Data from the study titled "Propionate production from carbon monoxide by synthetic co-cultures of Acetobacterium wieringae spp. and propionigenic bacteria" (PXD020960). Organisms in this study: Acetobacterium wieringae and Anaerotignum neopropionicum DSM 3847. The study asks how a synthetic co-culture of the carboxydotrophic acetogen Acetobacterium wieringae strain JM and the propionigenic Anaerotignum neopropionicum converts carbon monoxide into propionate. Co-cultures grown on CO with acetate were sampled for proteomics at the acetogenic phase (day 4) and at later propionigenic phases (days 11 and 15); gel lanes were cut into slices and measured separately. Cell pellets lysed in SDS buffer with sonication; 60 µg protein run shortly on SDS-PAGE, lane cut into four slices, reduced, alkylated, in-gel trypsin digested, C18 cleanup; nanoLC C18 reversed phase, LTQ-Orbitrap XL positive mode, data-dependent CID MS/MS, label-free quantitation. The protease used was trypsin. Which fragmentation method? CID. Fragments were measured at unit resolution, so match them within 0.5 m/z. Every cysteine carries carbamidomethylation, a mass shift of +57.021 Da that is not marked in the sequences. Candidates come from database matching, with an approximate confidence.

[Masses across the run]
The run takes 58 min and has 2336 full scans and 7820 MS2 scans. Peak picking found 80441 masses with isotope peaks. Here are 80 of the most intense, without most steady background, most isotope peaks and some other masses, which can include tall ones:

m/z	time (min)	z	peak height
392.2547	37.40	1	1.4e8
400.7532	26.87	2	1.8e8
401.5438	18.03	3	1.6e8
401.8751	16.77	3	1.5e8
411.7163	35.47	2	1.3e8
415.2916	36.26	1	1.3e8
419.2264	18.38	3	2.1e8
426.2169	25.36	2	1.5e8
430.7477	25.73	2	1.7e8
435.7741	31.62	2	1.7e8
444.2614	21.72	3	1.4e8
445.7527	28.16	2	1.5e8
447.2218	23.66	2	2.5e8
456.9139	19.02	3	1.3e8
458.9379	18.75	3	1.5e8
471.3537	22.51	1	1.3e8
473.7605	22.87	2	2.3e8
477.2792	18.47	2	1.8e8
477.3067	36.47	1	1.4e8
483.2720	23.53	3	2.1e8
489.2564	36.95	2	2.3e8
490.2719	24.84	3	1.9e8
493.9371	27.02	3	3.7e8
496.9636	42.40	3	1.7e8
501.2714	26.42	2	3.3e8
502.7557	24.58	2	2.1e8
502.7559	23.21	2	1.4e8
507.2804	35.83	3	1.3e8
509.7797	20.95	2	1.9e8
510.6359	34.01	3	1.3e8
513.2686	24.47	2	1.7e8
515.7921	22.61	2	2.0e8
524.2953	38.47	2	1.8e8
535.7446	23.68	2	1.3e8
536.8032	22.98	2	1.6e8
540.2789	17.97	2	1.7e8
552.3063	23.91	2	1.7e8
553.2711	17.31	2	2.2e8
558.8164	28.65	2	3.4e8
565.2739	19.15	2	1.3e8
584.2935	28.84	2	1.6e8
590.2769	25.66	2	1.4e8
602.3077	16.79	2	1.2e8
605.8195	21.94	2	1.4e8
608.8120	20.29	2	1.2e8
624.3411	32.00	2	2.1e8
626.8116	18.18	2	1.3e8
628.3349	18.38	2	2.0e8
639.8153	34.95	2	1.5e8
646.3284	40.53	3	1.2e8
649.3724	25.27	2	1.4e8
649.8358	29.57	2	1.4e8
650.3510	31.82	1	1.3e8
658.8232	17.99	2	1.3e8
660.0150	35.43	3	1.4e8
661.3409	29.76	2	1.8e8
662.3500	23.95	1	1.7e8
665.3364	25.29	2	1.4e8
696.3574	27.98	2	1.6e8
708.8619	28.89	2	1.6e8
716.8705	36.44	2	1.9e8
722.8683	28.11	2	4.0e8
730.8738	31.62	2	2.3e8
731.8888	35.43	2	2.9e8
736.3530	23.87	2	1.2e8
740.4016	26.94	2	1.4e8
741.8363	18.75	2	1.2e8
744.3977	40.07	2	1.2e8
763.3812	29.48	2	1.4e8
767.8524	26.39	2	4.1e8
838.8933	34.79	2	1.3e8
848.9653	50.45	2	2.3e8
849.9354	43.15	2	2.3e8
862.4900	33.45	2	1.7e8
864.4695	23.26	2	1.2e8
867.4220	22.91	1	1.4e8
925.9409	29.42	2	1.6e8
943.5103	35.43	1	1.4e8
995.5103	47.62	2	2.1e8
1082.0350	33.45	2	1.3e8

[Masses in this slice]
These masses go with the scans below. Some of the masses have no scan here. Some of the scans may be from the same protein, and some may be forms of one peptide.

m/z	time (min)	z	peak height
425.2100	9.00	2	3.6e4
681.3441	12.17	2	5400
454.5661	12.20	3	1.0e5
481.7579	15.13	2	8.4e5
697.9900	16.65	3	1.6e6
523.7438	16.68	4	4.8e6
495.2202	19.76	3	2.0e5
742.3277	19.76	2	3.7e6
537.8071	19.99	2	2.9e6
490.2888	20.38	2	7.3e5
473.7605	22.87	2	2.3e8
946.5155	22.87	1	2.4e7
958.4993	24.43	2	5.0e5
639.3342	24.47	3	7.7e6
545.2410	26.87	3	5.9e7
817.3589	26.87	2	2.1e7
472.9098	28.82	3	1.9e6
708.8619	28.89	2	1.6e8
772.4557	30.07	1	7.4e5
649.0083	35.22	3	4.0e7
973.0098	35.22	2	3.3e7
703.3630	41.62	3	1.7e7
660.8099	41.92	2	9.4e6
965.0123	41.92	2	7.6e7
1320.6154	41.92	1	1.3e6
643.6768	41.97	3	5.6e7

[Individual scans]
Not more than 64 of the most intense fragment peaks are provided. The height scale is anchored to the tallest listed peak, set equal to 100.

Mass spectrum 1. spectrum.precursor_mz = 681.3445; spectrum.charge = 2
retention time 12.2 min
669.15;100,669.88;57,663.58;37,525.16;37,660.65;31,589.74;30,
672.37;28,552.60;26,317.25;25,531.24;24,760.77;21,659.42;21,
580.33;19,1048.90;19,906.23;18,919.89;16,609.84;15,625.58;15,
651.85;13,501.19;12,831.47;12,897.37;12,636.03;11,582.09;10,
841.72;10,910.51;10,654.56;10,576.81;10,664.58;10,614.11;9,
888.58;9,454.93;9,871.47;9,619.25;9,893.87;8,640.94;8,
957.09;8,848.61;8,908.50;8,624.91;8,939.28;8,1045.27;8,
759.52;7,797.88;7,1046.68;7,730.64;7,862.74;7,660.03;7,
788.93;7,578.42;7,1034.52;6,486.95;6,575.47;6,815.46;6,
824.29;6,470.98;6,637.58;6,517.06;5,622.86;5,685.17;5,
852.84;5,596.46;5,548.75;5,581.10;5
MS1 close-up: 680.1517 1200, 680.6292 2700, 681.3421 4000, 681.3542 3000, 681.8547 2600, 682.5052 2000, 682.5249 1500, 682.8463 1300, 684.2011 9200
Annotation: 317.25: y3+ +AAR | 531.24: y5+ +VD | 659.42: y6+ +K | 888.58: y8+ +QT | 525.16: y9++ +C | 589.74: y10++ +E | 624.91: y11++ +A | 831.47: b7+ | 871.47: y8-NH3+ | 672.37: precursor-H2O++
Proposed peptide: LAECQTKVDAAR [99%]

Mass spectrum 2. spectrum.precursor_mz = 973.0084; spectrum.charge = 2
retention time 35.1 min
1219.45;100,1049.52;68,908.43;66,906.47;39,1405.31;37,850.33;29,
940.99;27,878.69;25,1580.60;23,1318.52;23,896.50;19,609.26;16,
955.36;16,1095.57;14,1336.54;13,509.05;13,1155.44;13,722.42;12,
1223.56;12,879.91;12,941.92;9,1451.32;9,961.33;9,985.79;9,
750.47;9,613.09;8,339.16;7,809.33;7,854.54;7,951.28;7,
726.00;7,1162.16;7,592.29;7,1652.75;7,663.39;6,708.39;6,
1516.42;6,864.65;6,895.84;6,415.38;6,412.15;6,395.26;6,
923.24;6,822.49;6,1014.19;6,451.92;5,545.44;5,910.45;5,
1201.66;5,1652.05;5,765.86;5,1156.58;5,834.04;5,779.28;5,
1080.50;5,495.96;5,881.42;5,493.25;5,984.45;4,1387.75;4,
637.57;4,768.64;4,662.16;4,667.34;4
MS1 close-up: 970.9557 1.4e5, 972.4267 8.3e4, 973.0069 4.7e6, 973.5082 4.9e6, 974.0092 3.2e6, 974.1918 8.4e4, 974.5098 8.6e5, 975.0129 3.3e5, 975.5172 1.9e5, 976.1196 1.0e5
Annotation: 722.42: y6+ | 850.33: y8+ +GA | 1049.52: y10+ +AQ | 1219.45: y12+ +GI | 1318.52: y13+ +V | 1405.31: y14+ +S | 412.15: b5+ | 896.50: b10+ | 1095.57: b12+ +AQ | 1223.56: b14+ +GA | 1336.54: b15+ +I | 1580.60: b17+ +DE | 961.33: y9-NH3+ | 708.39: b8-H2O+ | 609.26: y5+ or b7-H2O+
Proposed peptide: IGIGAQSVGIAQGAIDEAM(ox)K [99%]

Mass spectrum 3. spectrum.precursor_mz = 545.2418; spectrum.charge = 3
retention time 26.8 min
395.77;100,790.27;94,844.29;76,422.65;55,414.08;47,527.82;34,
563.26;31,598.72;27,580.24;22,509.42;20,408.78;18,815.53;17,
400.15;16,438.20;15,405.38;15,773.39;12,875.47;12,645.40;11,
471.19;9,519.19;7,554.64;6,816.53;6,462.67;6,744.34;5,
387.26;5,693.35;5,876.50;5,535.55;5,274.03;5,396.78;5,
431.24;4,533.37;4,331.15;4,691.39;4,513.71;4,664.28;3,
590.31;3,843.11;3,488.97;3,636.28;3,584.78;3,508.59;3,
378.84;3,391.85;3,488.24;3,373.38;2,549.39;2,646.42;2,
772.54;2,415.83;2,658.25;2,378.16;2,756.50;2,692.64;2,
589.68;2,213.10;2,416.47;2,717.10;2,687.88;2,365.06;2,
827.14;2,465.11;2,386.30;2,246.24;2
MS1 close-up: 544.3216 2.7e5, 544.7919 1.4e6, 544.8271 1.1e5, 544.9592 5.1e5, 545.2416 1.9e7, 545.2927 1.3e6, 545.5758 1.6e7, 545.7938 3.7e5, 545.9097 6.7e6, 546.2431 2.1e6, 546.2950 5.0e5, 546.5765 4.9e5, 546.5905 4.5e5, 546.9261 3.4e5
Annotation: 438.20: y3+ +MCK | 509.42: y4+ +A | 580.24: y5+ +A | 693.35: y6+ +L | 790.27: y7+ +P | 395.77: y7++ | 431.24: y8++ +A | 844.29: b7+ | 422.65: b7++ | 471.19: b8++ +P | 527.82: b9++ +L | 563.26: b10++ +A | 598.72: b11++ +A | 664.28: b12++ +M | 744.34: b13++ +C | 773.39: b6+ or y7-NH3+
Proposed peptide: DNHENYAPLAAMCK [99%]

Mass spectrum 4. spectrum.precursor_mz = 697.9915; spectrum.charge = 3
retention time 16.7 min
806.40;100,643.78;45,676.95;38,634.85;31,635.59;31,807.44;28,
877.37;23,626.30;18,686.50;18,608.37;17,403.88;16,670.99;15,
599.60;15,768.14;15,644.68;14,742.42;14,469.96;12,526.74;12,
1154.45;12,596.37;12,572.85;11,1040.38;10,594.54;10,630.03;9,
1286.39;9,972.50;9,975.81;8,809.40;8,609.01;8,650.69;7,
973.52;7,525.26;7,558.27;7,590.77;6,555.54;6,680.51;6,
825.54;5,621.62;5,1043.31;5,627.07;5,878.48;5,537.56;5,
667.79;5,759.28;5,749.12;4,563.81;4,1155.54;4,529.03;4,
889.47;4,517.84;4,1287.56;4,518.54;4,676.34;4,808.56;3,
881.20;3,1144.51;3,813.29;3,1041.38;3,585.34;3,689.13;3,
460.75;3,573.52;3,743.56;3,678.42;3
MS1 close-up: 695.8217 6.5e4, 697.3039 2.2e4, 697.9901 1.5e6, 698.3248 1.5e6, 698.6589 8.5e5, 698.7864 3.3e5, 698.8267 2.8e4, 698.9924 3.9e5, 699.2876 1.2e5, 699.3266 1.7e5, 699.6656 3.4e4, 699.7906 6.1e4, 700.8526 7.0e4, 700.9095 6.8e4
Annotation: 525.26: y4+ | 596.37: y5+ +A | 806.40: y7+ +PL | 403.88: y7++ | 877.37: y8+ +A | 1040.38: y9+ +Y | 1154.45: y10+ +N | 768.14: y13++ +NHE | 825.54: y14++ +D | 889.47: y15++ +K | 975.81: y17++ +TA | 558.27: b6+ | 809.40: b8+ +NH | 469.96: b9++ +E | 526.74: b10++ +N | 608.37: b11++ +Y | 1286.39: b12+ +A | 643.78: b12++ | 634.85: b12-H2O++ | 599.60: b11-H2O++ or b11-NH3++ | 807.44: y7+ M+1 | 878.48: y8+ M+1 | 1041.38: y9+ M+1 | 1155.54: y10+ M+1 | 1287.56: b12+ M+1
Proposed peptide: AATAKDNHENYAPLAAM(ox)CK [99%]

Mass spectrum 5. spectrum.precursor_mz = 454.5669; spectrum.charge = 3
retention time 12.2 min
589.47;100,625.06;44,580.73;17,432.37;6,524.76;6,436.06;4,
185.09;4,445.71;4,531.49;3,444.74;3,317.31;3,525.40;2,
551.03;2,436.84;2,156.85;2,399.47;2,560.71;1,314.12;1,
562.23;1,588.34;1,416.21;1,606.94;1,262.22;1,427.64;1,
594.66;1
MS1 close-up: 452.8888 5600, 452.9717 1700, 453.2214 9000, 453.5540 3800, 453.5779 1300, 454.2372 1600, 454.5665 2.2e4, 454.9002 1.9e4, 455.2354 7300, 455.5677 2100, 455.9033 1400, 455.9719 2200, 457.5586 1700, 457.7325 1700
Same neutral mass as scan 1, in a different charge state and at about the same time. The peaks in common include scan 1's y3+, y5+, y9++, y10++ and y11++.
Annotation: 317.31: y3+ +AAR | 432.37: y4+ +D | 531.49: y5+ +V | 444.74: y8++ +QTK | 524.76: y9++ +C | 589.47: y10++ +E | 625.06: y11++ +A | 185.09: b2+ +LA | 436.06: y8-H2O++ | 580.73: y10-H2O++ or y10-NH3++
Proposed peptide: LAECQTKVDAAR [99%]

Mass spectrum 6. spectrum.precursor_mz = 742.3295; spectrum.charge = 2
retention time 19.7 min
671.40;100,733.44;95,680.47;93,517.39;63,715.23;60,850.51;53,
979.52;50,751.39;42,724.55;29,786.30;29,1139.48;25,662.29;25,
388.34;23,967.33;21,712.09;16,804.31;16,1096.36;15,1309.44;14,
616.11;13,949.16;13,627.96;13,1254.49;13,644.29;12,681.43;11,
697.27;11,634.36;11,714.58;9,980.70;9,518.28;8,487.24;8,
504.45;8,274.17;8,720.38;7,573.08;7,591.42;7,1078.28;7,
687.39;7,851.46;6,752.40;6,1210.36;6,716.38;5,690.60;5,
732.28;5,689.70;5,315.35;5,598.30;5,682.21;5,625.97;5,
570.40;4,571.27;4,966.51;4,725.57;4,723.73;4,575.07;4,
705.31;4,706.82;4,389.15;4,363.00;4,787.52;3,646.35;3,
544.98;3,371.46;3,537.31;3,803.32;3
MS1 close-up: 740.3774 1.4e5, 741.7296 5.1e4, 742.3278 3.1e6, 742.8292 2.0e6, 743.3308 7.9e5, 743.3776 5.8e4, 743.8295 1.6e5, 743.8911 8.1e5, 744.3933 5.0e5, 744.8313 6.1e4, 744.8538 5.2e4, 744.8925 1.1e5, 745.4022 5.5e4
Annotation: 274.17: y2+ +VR | 388.34: y3+ +N | 517.39: y4+ +E | 680.47: y5+ +Y | 751.39: y6+ +A | 850.51: y7+ +V | 979.52: y8+ +E | 1139.48: y9+ +C | 570.40: y9++ | 1254.49: y10+ +N(deam) | 627.96: y10++ | 671.40: y11++ +S | 706.82: y12++ +A | 634.36: b6+ | 804.31: b8+ +VA | 967.33: b9+ +Y | 1096.36: b10+ +E | 1210.36: b11+ +N | 1309.44: b12+ +V | 487.24: b5-H2O+ | 616.11: b6-H2O+ | 715.23: b7-H2O+ | 786.30: b8-H2O+ | 1078.28: b10-H2O+ | 705.31: a7+ | 662.29: y5-H2O+ or y11-H2O++ | 733.44: precursor-H2O++ | 389.15: y3+ M+1 | 518.28: y4+ M+1 | 681.43: y5+ M+1 | 752.40: y6+ M+1 | 851.46: y7+ M+1 | 980.70: y8+ M+1
Proposed peptide: AASN(deam)CEVAYENVR [99%]

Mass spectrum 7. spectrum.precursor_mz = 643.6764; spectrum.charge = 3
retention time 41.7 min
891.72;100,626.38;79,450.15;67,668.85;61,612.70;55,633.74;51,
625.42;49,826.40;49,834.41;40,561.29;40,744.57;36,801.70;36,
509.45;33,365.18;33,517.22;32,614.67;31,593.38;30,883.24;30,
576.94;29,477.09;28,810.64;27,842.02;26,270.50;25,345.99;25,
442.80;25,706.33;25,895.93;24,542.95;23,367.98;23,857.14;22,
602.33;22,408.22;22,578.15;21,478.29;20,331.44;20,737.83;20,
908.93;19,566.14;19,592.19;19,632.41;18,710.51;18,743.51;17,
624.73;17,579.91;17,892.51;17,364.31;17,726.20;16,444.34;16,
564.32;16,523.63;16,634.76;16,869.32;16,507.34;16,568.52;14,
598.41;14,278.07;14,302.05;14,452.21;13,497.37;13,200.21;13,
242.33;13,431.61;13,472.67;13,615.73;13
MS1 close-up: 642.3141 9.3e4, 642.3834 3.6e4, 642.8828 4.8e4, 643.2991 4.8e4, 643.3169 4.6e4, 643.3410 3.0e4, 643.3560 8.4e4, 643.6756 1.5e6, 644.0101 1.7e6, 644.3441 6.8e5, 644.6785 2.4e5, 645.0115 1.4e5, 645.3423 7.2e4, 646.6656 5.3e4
Annotation: 278.07: y2+ +MK | 593.38: y5+ +DEA | 706.33: y6+ +I | 834.41: y8+ +GA | 517.22: y10++ +AQ | 602.33: y12++ +GI | 576.94: b13++ | 612.70: b14++ +A | 668.85: b15++ +I | 826.40: b18++ +DEA | 891.72: b19++ +M
Proposed peptide: IGIGAQSVGIAQGAIDEAMK [90%]

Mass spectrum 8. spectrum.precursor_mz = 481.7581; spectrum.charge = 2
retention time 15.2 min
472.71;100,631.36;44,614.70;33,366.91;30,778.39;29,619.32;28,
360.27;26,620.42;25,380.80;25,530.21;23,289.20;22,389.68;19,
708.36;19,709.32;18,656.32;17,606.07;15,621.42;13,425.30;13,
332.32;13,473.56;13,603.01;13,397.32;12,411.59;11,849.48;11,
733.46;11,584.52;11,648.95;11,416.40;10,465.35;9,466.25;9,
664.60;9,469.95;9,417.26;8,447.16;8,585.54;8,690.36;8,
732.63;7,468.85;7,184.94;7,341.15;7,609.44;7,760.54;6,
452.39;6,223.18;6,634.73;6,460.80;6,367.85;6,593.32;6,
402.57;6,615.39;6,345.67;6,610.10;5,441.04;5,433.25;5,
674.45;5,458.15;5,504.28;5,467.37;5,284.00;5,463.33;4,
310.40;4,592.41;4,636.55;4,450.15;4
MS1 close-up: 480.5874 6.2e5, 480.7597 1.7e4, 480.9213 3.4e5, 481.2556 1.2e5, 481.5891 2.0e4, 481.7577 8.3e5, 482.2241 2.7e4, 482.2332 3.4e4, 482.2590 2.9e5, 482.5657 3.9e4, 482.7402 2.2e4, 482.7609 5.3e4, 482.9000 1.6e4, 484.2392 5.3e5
Annotation: 289.20: y3+ +GGR | 360.27: y4+ +A | 530.21: y6+ +GL | 631.36: y7+ +T | 778.39: y8+ +M(ox) | 389.68: y8++ | 849.48: y9+ +A | 425.30: y9++ | 332.32: b3+ +IAM(ox) | 433.25: b4+ +T | 674.45: b7+ +GLA | 656.32: b7-H2O+ | 472.71: precursor-H2O++
Proposed peptide: IAM(ox)TGLAGGR [99%]

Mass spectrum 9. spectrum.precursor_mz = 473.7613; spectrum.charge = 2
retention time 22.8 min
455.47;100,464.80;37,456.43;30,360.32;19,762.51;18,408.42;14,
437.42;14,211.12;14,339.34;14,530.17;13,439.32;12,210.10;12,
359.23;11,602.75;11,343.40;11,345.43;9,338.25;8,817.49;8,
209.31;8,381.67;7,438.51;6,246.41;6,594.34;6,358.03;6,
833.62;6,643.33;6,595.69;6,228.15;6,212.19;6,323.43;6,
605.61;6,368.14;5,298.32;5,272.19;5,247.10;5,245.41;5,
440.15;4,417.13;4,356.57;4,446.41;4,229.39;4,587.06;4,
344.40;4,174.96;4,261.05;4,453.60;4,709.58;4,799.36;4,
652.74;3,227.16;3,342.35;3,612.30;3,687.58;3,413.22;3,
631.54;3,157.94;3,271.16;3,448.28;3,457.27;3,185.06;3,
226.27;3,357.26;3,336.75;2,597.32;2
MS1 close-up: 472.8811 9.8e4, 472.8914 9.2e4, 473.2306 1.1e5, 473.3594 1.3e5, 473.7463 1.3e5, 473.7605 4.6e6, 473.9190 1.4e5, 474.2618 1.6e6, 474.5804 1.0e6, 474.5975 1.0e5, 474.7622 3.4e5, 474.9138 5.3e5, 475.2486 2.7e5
Relative to scan 8, the neutral mass is about 15.99 Da lighter. Recurring here: that scan's y4+, y6+ and y7+. Moved by the same mass: scan 8's y8+ to 762.51, y9+ to 833.62.
Annotation: 360.32: y4+ | 530.17: y6+ +GL | 631.54: y7+ +T | 762.51: y8+ +M | 833.62: y9+ +A | 272.19: y3-NH3+ | 342.35: y4-H2O+ | 343.40: y4-NH3+ | 408.42: y9-H2O++ | 298.32: b3-H2O+ | 464.80: precursor-H2O++
Proposed peptide: IAMTGLAGGR [99%]

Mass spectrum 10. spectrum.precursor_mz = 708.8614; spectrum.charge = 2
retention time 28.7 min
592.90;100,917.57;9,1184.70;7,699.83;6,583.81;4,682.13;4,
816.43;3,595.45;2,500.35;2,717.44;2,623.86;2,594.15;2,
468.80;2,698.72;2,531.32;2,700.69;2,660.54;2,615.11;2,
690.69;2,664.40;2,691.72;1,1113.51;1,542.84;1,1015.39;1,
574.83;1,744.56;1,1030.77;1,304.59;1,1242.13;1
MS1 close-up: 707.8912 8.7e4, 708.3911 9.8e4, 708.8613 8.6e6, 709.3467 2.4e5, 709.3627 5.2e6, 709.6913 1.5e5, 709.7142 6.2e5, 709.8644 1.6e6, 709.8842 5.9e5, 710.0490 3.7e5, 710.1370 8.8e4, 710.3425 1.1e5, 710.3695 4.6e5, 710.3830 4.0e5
Annotation: 531.32: y4+ | 717.44: y6+ +GE | 816.43: y7+ +V | 917.57: y8+ +T | 1184.70: y11+ +PGI | 592.90: y11++ | 500.35: b5+ | 583.81: y11-H2O++ | 699.83: precursor-H2O++
Proposed peptide: TMPGITVGENIER [99%]

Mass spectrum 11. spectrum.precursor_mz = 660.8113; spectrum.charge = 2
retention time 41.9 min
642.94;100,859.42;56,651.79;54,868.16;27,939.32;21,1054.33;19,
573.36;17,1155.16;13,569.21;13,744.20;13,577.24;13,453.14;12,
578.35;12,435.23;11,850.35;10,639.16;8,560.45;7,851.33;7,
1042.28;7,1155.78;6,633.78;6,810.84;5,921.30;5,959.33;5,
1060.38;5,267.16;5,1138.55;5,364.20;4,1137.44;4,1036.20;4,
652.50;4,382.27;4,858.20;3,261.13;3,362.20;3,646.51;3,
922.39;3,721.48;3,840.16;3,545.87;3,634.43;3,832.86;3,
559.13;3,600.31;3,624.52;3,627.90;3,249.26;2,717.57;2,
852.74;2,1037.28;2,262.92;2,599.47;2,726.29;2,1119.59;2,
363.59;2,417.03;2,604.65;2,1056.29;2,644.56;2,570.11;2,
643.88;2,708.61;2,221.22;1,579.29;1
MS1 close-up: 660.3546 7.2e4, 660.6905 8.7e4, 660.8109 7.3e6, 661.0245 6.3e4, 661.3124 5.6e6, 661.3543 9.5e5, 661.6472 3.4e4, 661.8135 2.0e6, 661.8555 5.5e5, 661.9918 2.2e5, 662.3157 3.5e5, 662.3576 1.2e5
Annotation: 267.16: y2+ +TF | 453.14: y4+ +AD | 600.31: y5+ +F | 744.20: y7+ +SG | 858.20: y8+ +N | 959.33: y9+ +T | 1060.38: y10+ +T | 261.13: b2+ +IF | 362.20: b3+ +T | 577.24: b5+ +TN | 939.32: b9+ | 1054.33: b10+ +D | 639.16: y6-H2O+ | 840.16: y8-H2O+ | 1042.28: y10-H2O+ | 559.13: b5-H2O+ | 850.35: b8-H2O+ | 921.30: b9-H2O+ | 1137.44: b11-H2O+ | 1138.55: b11-NH3+ | 435.23: a4+ | 651.79: precursor-H2O++
Proposed peptide: IFTTNSGFADTF [99%]

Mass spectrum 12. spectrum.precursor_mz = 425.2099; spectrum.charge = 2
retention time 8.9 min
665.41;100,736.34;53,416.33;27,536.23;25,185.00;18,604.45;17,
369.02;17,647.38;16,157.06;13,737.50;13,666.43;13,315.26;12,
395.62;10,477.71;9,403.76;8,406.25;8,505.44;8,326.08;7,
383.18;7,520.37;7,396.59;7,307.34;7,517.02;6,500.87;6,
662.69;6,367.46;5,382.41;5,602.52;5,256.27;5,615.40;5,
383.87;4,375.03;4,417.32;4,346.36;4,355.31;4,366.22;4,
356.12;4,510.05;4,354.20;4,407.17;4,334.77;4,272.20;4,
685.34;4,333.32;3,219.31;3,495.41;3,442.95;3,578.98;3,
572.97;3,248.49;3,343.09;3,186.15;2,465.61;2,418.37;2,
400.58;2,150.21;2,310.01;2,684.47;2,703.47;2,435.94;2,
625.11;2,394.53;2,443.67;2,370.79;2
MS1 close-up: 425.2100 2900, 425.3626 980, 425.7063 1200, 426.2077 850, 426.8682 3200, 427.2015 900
Annotation: 536.23: y4+ | 665.41: y5+ +E | 736.34: y6+ +A | 369.02: y6++ | 185.00: b2+ +LA | 647.38: y5-H2O+ | 685.34: b6-H2O+ | 157.06: a2+ | 416.33: precursor-H2O++ | 666.43: y5+ M+1 | 737.50: y6+ M+1
Proposed peptide: LAECQTK [95%]

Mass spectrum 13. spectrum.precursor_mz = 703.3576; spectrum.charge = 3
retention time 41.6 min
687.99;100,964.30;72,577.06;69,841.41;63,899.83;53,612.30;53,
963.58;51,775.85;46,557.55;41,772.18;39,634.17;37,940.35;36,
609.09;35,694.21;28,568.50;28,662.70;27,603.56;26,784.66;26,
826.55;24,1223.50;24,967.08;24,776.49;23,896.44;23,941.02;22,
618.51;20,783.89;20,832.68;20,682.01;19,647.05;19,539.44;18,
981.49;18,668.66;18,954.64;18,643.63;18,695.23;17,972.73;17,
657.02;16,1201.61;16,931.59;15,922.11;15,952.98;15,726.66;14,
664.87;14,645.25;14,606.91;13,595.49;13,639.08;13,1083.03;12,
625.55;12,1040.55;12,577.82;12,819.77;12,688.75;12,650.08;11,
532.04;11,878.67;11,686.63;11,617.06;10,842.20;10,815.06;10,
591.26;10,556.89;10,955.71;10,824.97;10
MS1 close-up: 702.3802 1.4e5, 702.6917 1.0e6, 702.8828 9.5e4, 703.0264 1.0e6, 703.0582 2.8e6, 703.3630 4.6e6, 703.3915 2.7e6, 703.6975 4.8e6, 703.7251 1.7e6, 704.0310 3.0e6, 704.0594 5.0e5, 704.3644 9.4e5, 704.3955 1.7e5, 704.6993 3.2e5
Compared with scan 7, this peptide measures about 179.04 Da heavier. Recurring here: scan 7's b13++, b14++ and b18++. Shifted by that mass, divided by the ion's charge: scan 7's y5+ to 772.18 (y6+ here), y10++ to 606.91 (y11++ here).
Annotation: 657.02: y5+ | 772.18: y6+ +D | 606.91: y11++ | 784.66: y15++ | 896.44: b10+ | 577.06: b13++ +AQG | 1223.50: b14+ +A | 612.30: b14++ | 826.55: b18++ | 899.83: b19++ +M(ox) | 964.30: b20++ +K
Proposed peptide: IGIGAQSVGIAQGAIDEAM(ox)KY [65%]; another sequence or form [35%]

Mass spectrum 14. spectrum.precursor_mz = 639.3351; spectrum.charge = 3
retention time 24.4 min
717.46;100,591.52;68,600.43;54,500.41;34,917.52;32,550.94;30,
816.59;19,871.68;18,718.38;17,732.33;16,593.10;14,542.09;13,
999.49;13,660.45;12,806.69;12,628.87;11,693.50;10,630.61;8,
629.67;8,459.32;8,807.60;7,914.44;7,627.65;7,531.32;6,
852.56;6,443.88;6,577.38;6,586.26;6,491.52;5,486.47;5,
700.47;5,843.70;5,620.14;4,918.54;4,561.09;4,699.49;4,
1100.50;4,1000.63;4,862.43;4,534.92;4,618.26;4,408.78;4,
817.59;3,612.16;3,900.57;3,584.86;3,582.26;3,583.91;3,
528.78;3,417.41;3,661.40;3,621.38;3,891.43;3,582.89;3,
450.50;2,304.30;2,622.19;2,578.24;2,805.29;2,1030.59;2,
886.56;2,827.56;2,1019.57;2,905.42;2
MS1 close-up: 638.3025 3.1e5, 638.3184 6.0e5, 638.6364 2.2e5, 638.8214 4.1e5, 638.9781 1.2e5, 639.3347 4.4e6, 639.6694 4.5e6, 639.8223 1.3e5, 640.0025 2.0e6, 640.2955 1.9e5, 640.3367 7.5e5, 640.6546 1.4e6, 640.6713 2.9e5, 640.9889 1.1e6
Compared with scan 10, the neutral mass is about 499.28 Da heavier. The peaks in common include scan 10's y4+, y6+, y7+, y8+ and y11++. Moved by the same mass: that scan's b5+ to 999.49 (b9+ here).
Annotation: 304.30: y2+ +ER | 417.41: y3+ +I | 531.32: y4+ +N | 660.45: y5+ +E | 717.46: y6+ +G | 816.59: y7+ +V | 917.52: y8+ +T | 459.32: y8++ | 1030.59: y9+ +I | 593.10: y11++ +PG | 852.56: y15++ | 732.33: b6+ | 886.56: b8+ +PG | 443.88: b8++ | 999.49: b9+ +I | 500.41: b9++ | 1100.50: b10+ +T | 550.94: b10++ | 600.43: b11++ +V | 628.87: b12++ +G | 693.50: b13++ +E | 871.68: b16++ +NIE | 699.49: y6-H2O+ | 542.09: b10-H2O++ | 591.52: b11-H2O++ | 661.40: y5+ M+1 | 718.38: y6+ M+1 | 817.59: y7+ M+1 | 918.54: y8+ M+1 | 1000.63: b9+ M+1
Proposed peptide: VLDRTM(ox)PGITVGENIER [99%]

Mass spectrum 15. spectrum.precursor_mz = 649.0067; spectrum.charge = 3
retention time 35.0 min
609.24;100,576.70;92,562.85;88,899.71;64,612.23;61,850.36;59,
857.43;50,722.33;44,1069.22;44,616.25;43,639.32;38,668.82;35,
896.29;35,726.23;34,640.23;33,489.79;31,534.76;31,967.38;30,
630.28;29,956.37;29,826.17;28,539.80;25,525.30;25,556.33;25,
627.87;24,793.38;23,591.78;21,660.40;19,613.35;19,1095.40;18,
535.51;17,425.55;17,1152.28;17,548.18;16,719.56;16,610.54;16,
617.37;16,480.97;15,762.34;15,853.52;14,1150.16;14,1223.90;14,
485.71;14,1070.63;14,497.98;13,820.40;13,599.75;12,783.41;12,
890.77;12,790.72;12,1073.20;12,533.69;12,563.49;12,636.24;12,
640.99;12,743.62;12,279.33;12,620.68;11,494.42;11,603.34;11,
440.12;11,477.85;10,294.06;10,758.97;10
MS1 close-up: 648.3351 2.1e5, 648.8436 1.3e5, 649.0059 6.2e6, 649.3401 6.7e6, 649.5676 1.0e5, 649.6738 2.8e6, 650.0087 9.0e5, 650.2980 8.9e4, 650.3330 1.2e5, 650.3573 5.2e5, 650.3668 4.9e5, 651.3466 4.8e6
Same neutral mass as scan 2, at another charge and at about the same time. Recurring here: scan 2's b10+, b12+, y6+ and y8+.
Annotation: 294.06: y2+ +M(ox)K | 609.24: y5+ +DEA | 722.33: y6+ +I | 793.38: y7+ +A | 850.36: y8+ +G | 489.79: y9++ +Q | 525.30: y10++ +A | 610.54: y12++ +GI | 783.41: b9+ | 896.29: b10+ +I | 967.38: b11+ +A | 1095.40: b12+ +Q | 548.18: b12++ | 576.70: b13++ +G | 612.23: b14++ +A | 668.82: b15++ +I | 790.72: b17++ +DE | 899.71: b19++ +AM(ox) | 603.34: b14-H2O++ | 726.23: b8+ or b16++
Proposed peptide: IGIGAQSVGIAQGAIDEAM(ox)K [99%]

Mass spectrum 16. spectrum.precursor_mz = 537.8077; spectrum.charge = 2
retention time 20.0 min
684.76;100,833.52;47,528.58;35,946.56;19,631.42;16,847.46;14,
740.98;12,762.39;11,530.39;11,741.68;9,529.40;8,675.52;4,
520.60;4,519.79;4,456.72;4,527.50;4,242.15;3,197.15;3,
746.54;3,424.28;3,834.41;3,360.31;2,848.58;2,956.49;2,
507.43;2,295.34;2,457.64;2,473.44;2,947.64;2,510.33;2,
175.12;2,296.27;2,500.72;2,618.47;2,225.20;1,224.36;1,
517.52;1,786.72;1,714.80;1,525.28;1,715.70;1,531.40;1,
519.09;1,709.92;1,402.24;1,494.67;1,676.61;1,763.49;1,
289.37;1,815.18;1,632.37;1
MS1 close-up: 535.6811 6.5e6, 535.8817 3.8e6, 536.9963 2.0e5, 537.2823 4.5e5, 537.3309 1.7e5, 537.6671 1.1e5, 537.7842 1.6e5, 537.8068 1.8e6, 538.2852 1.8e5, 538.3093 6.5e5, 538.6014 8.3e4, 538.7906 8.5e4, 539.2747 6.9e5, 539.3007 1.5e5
Against scan 9, this peptide measures about 128.09 Da heavier. Recurring here: scan 9's y4+, y6+, y7+, y8+ and y9+.
Annotation: 360.31: y4+ | 530.39: y6+ +GL | 631.42: y7+ +T | 762.39: y8+ +M | 833.52: y9+ +A | 946.56: y10+ +I | 242.15: b2+ +KI | 527.50: b5-H2O+ | 528.58: precursor-H2O++ | 531.40: y6+ M+1 | 632.37: y7+ M+1 | 763.49: y8+ M+1 | 834.41: y9+ M+1 | 947.64: y10+ M+1
Proposed peptide: KIAMTGLAGGR [99%]

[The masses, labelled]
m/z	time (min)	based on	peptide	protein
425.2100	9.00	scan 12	LAECQTK	Acyl-CoA dehydrogenase (A0A136WBL6)
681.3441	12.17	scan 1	LAECQTKVDAAR	Acyl-CoA dehydrogenase (A0A136WBL6)
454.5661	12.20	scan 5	LAECQTKVDAAR	Acyl-CoA dehydrogenase (A0A136WBL6)
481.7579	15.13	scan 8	IAM(ox)TGLAGGR	Acyl-CoA dehydrogenase (A0A136WBL6)
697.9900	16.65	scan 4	AATAKDNHENYAPLAAM(ox)CK	Acyl-CoA dehydrogenase (A0A136WBL6)
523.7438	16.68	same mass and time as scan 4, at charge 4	AATAKDNHENYAPLAAM(ox)CK	Acyl-CoA dehydrogenase (A0A136WBL6)
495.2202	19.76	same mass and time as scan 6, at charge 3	AASN(deam)CEVAYENVR	Acyl-CoA dehydrogenase (A0A136WBL6)
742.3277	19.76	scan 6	AASN(deam)CEVAYENVR	Acyl-CoA dehydrogenase (A0A136WBL6)
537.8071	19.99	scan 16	KIAMTGLAGGR	Acyl-CoA dehydrogenase (A0A136WBL6)
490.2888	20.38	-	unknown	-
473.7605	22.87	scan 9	IAMTGLAGGR	Acyl-CoA dehydrogenase (A0A136WBL6)
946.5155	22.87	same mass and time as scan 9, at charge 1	IAMTGLAGGR	Acyl-CoA dehydrogenase (A0A136WBL6)
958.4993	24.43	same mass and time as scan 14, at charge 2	VLDRTM(ox)PGITVGENIER	Acyl-CoA dehydrogenase (A0A136WBL6)
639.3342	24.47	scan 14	VLDRTM(ox)PGITVGENIER	Acyl-CoA dehydrogenase (A0A136WBL6)
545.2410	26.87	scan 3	DNHENYAPLAAMCK	Acyl-CoA dehydrogenase (A0A136WBL6)
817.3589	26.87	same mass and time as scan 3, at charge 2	DNHENYAPLAAMCK	Acyl-CoA dehydrogenase (A0A136WBL6)
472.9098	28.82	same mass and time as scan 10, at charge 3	TMPGITVGENIER	Acyl-CoA dehydrogenase (A0A136WBL6)
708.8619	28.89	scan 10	TMPGITVGENIER	Acyl-CoA dehydrogenase (A0A136WBL6)
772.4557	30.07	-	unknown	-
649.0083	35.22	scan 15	IGIGAQSVGIAQGAIDEAM(ox)K	Acyl-CoA dehydrogenase (A0A136WBL6)
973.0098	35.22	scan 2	IGIGAQSVGIAQGAIDEAM(ox)K	Acyl-CoA dehydrogenase (A0A136WBL6)
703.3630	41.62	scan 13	IGIGAQSVGIAQGAIDEAM(ox)KY (uncertain)	Acyl-CoA dehydrogenase (A0A136WBL6), if the peptide is right
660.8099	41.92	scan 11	IFTTNSGFADTF	Acyl-CoA dehydrogenase (A0A136WBL6)
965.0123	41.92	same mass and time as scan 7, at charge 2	IGIGAQSVGIAQGAIDEAMK	Acyl-CoA dehydrogenase (A0A136WBL6)
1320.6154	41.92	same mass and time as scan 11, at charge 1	IFTTNSGFADTF	Acyl-CoA dehydrogenase (A0A136WBL6)
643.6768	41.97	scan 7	IGIGAQSVGIAQGAIDEAMK	Acyl-CoA dehydrogenase (A0A136WBL6)

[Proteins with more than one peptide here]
- Scans 1, 2, 3, 4, 5, 6, 7, 8, 9, 10, 11, 12, 14, 15 and 16: 11 peptides of Acyl-CoA dehydrogenase (acdA_1, A0A136WBL6, Anaerotignum neopropionicum). These scans cover residues 155-166, 185-201, 206-218, 233-263, 285-296 and 302-320 of its 379 residues. Scan 13 may belong here too.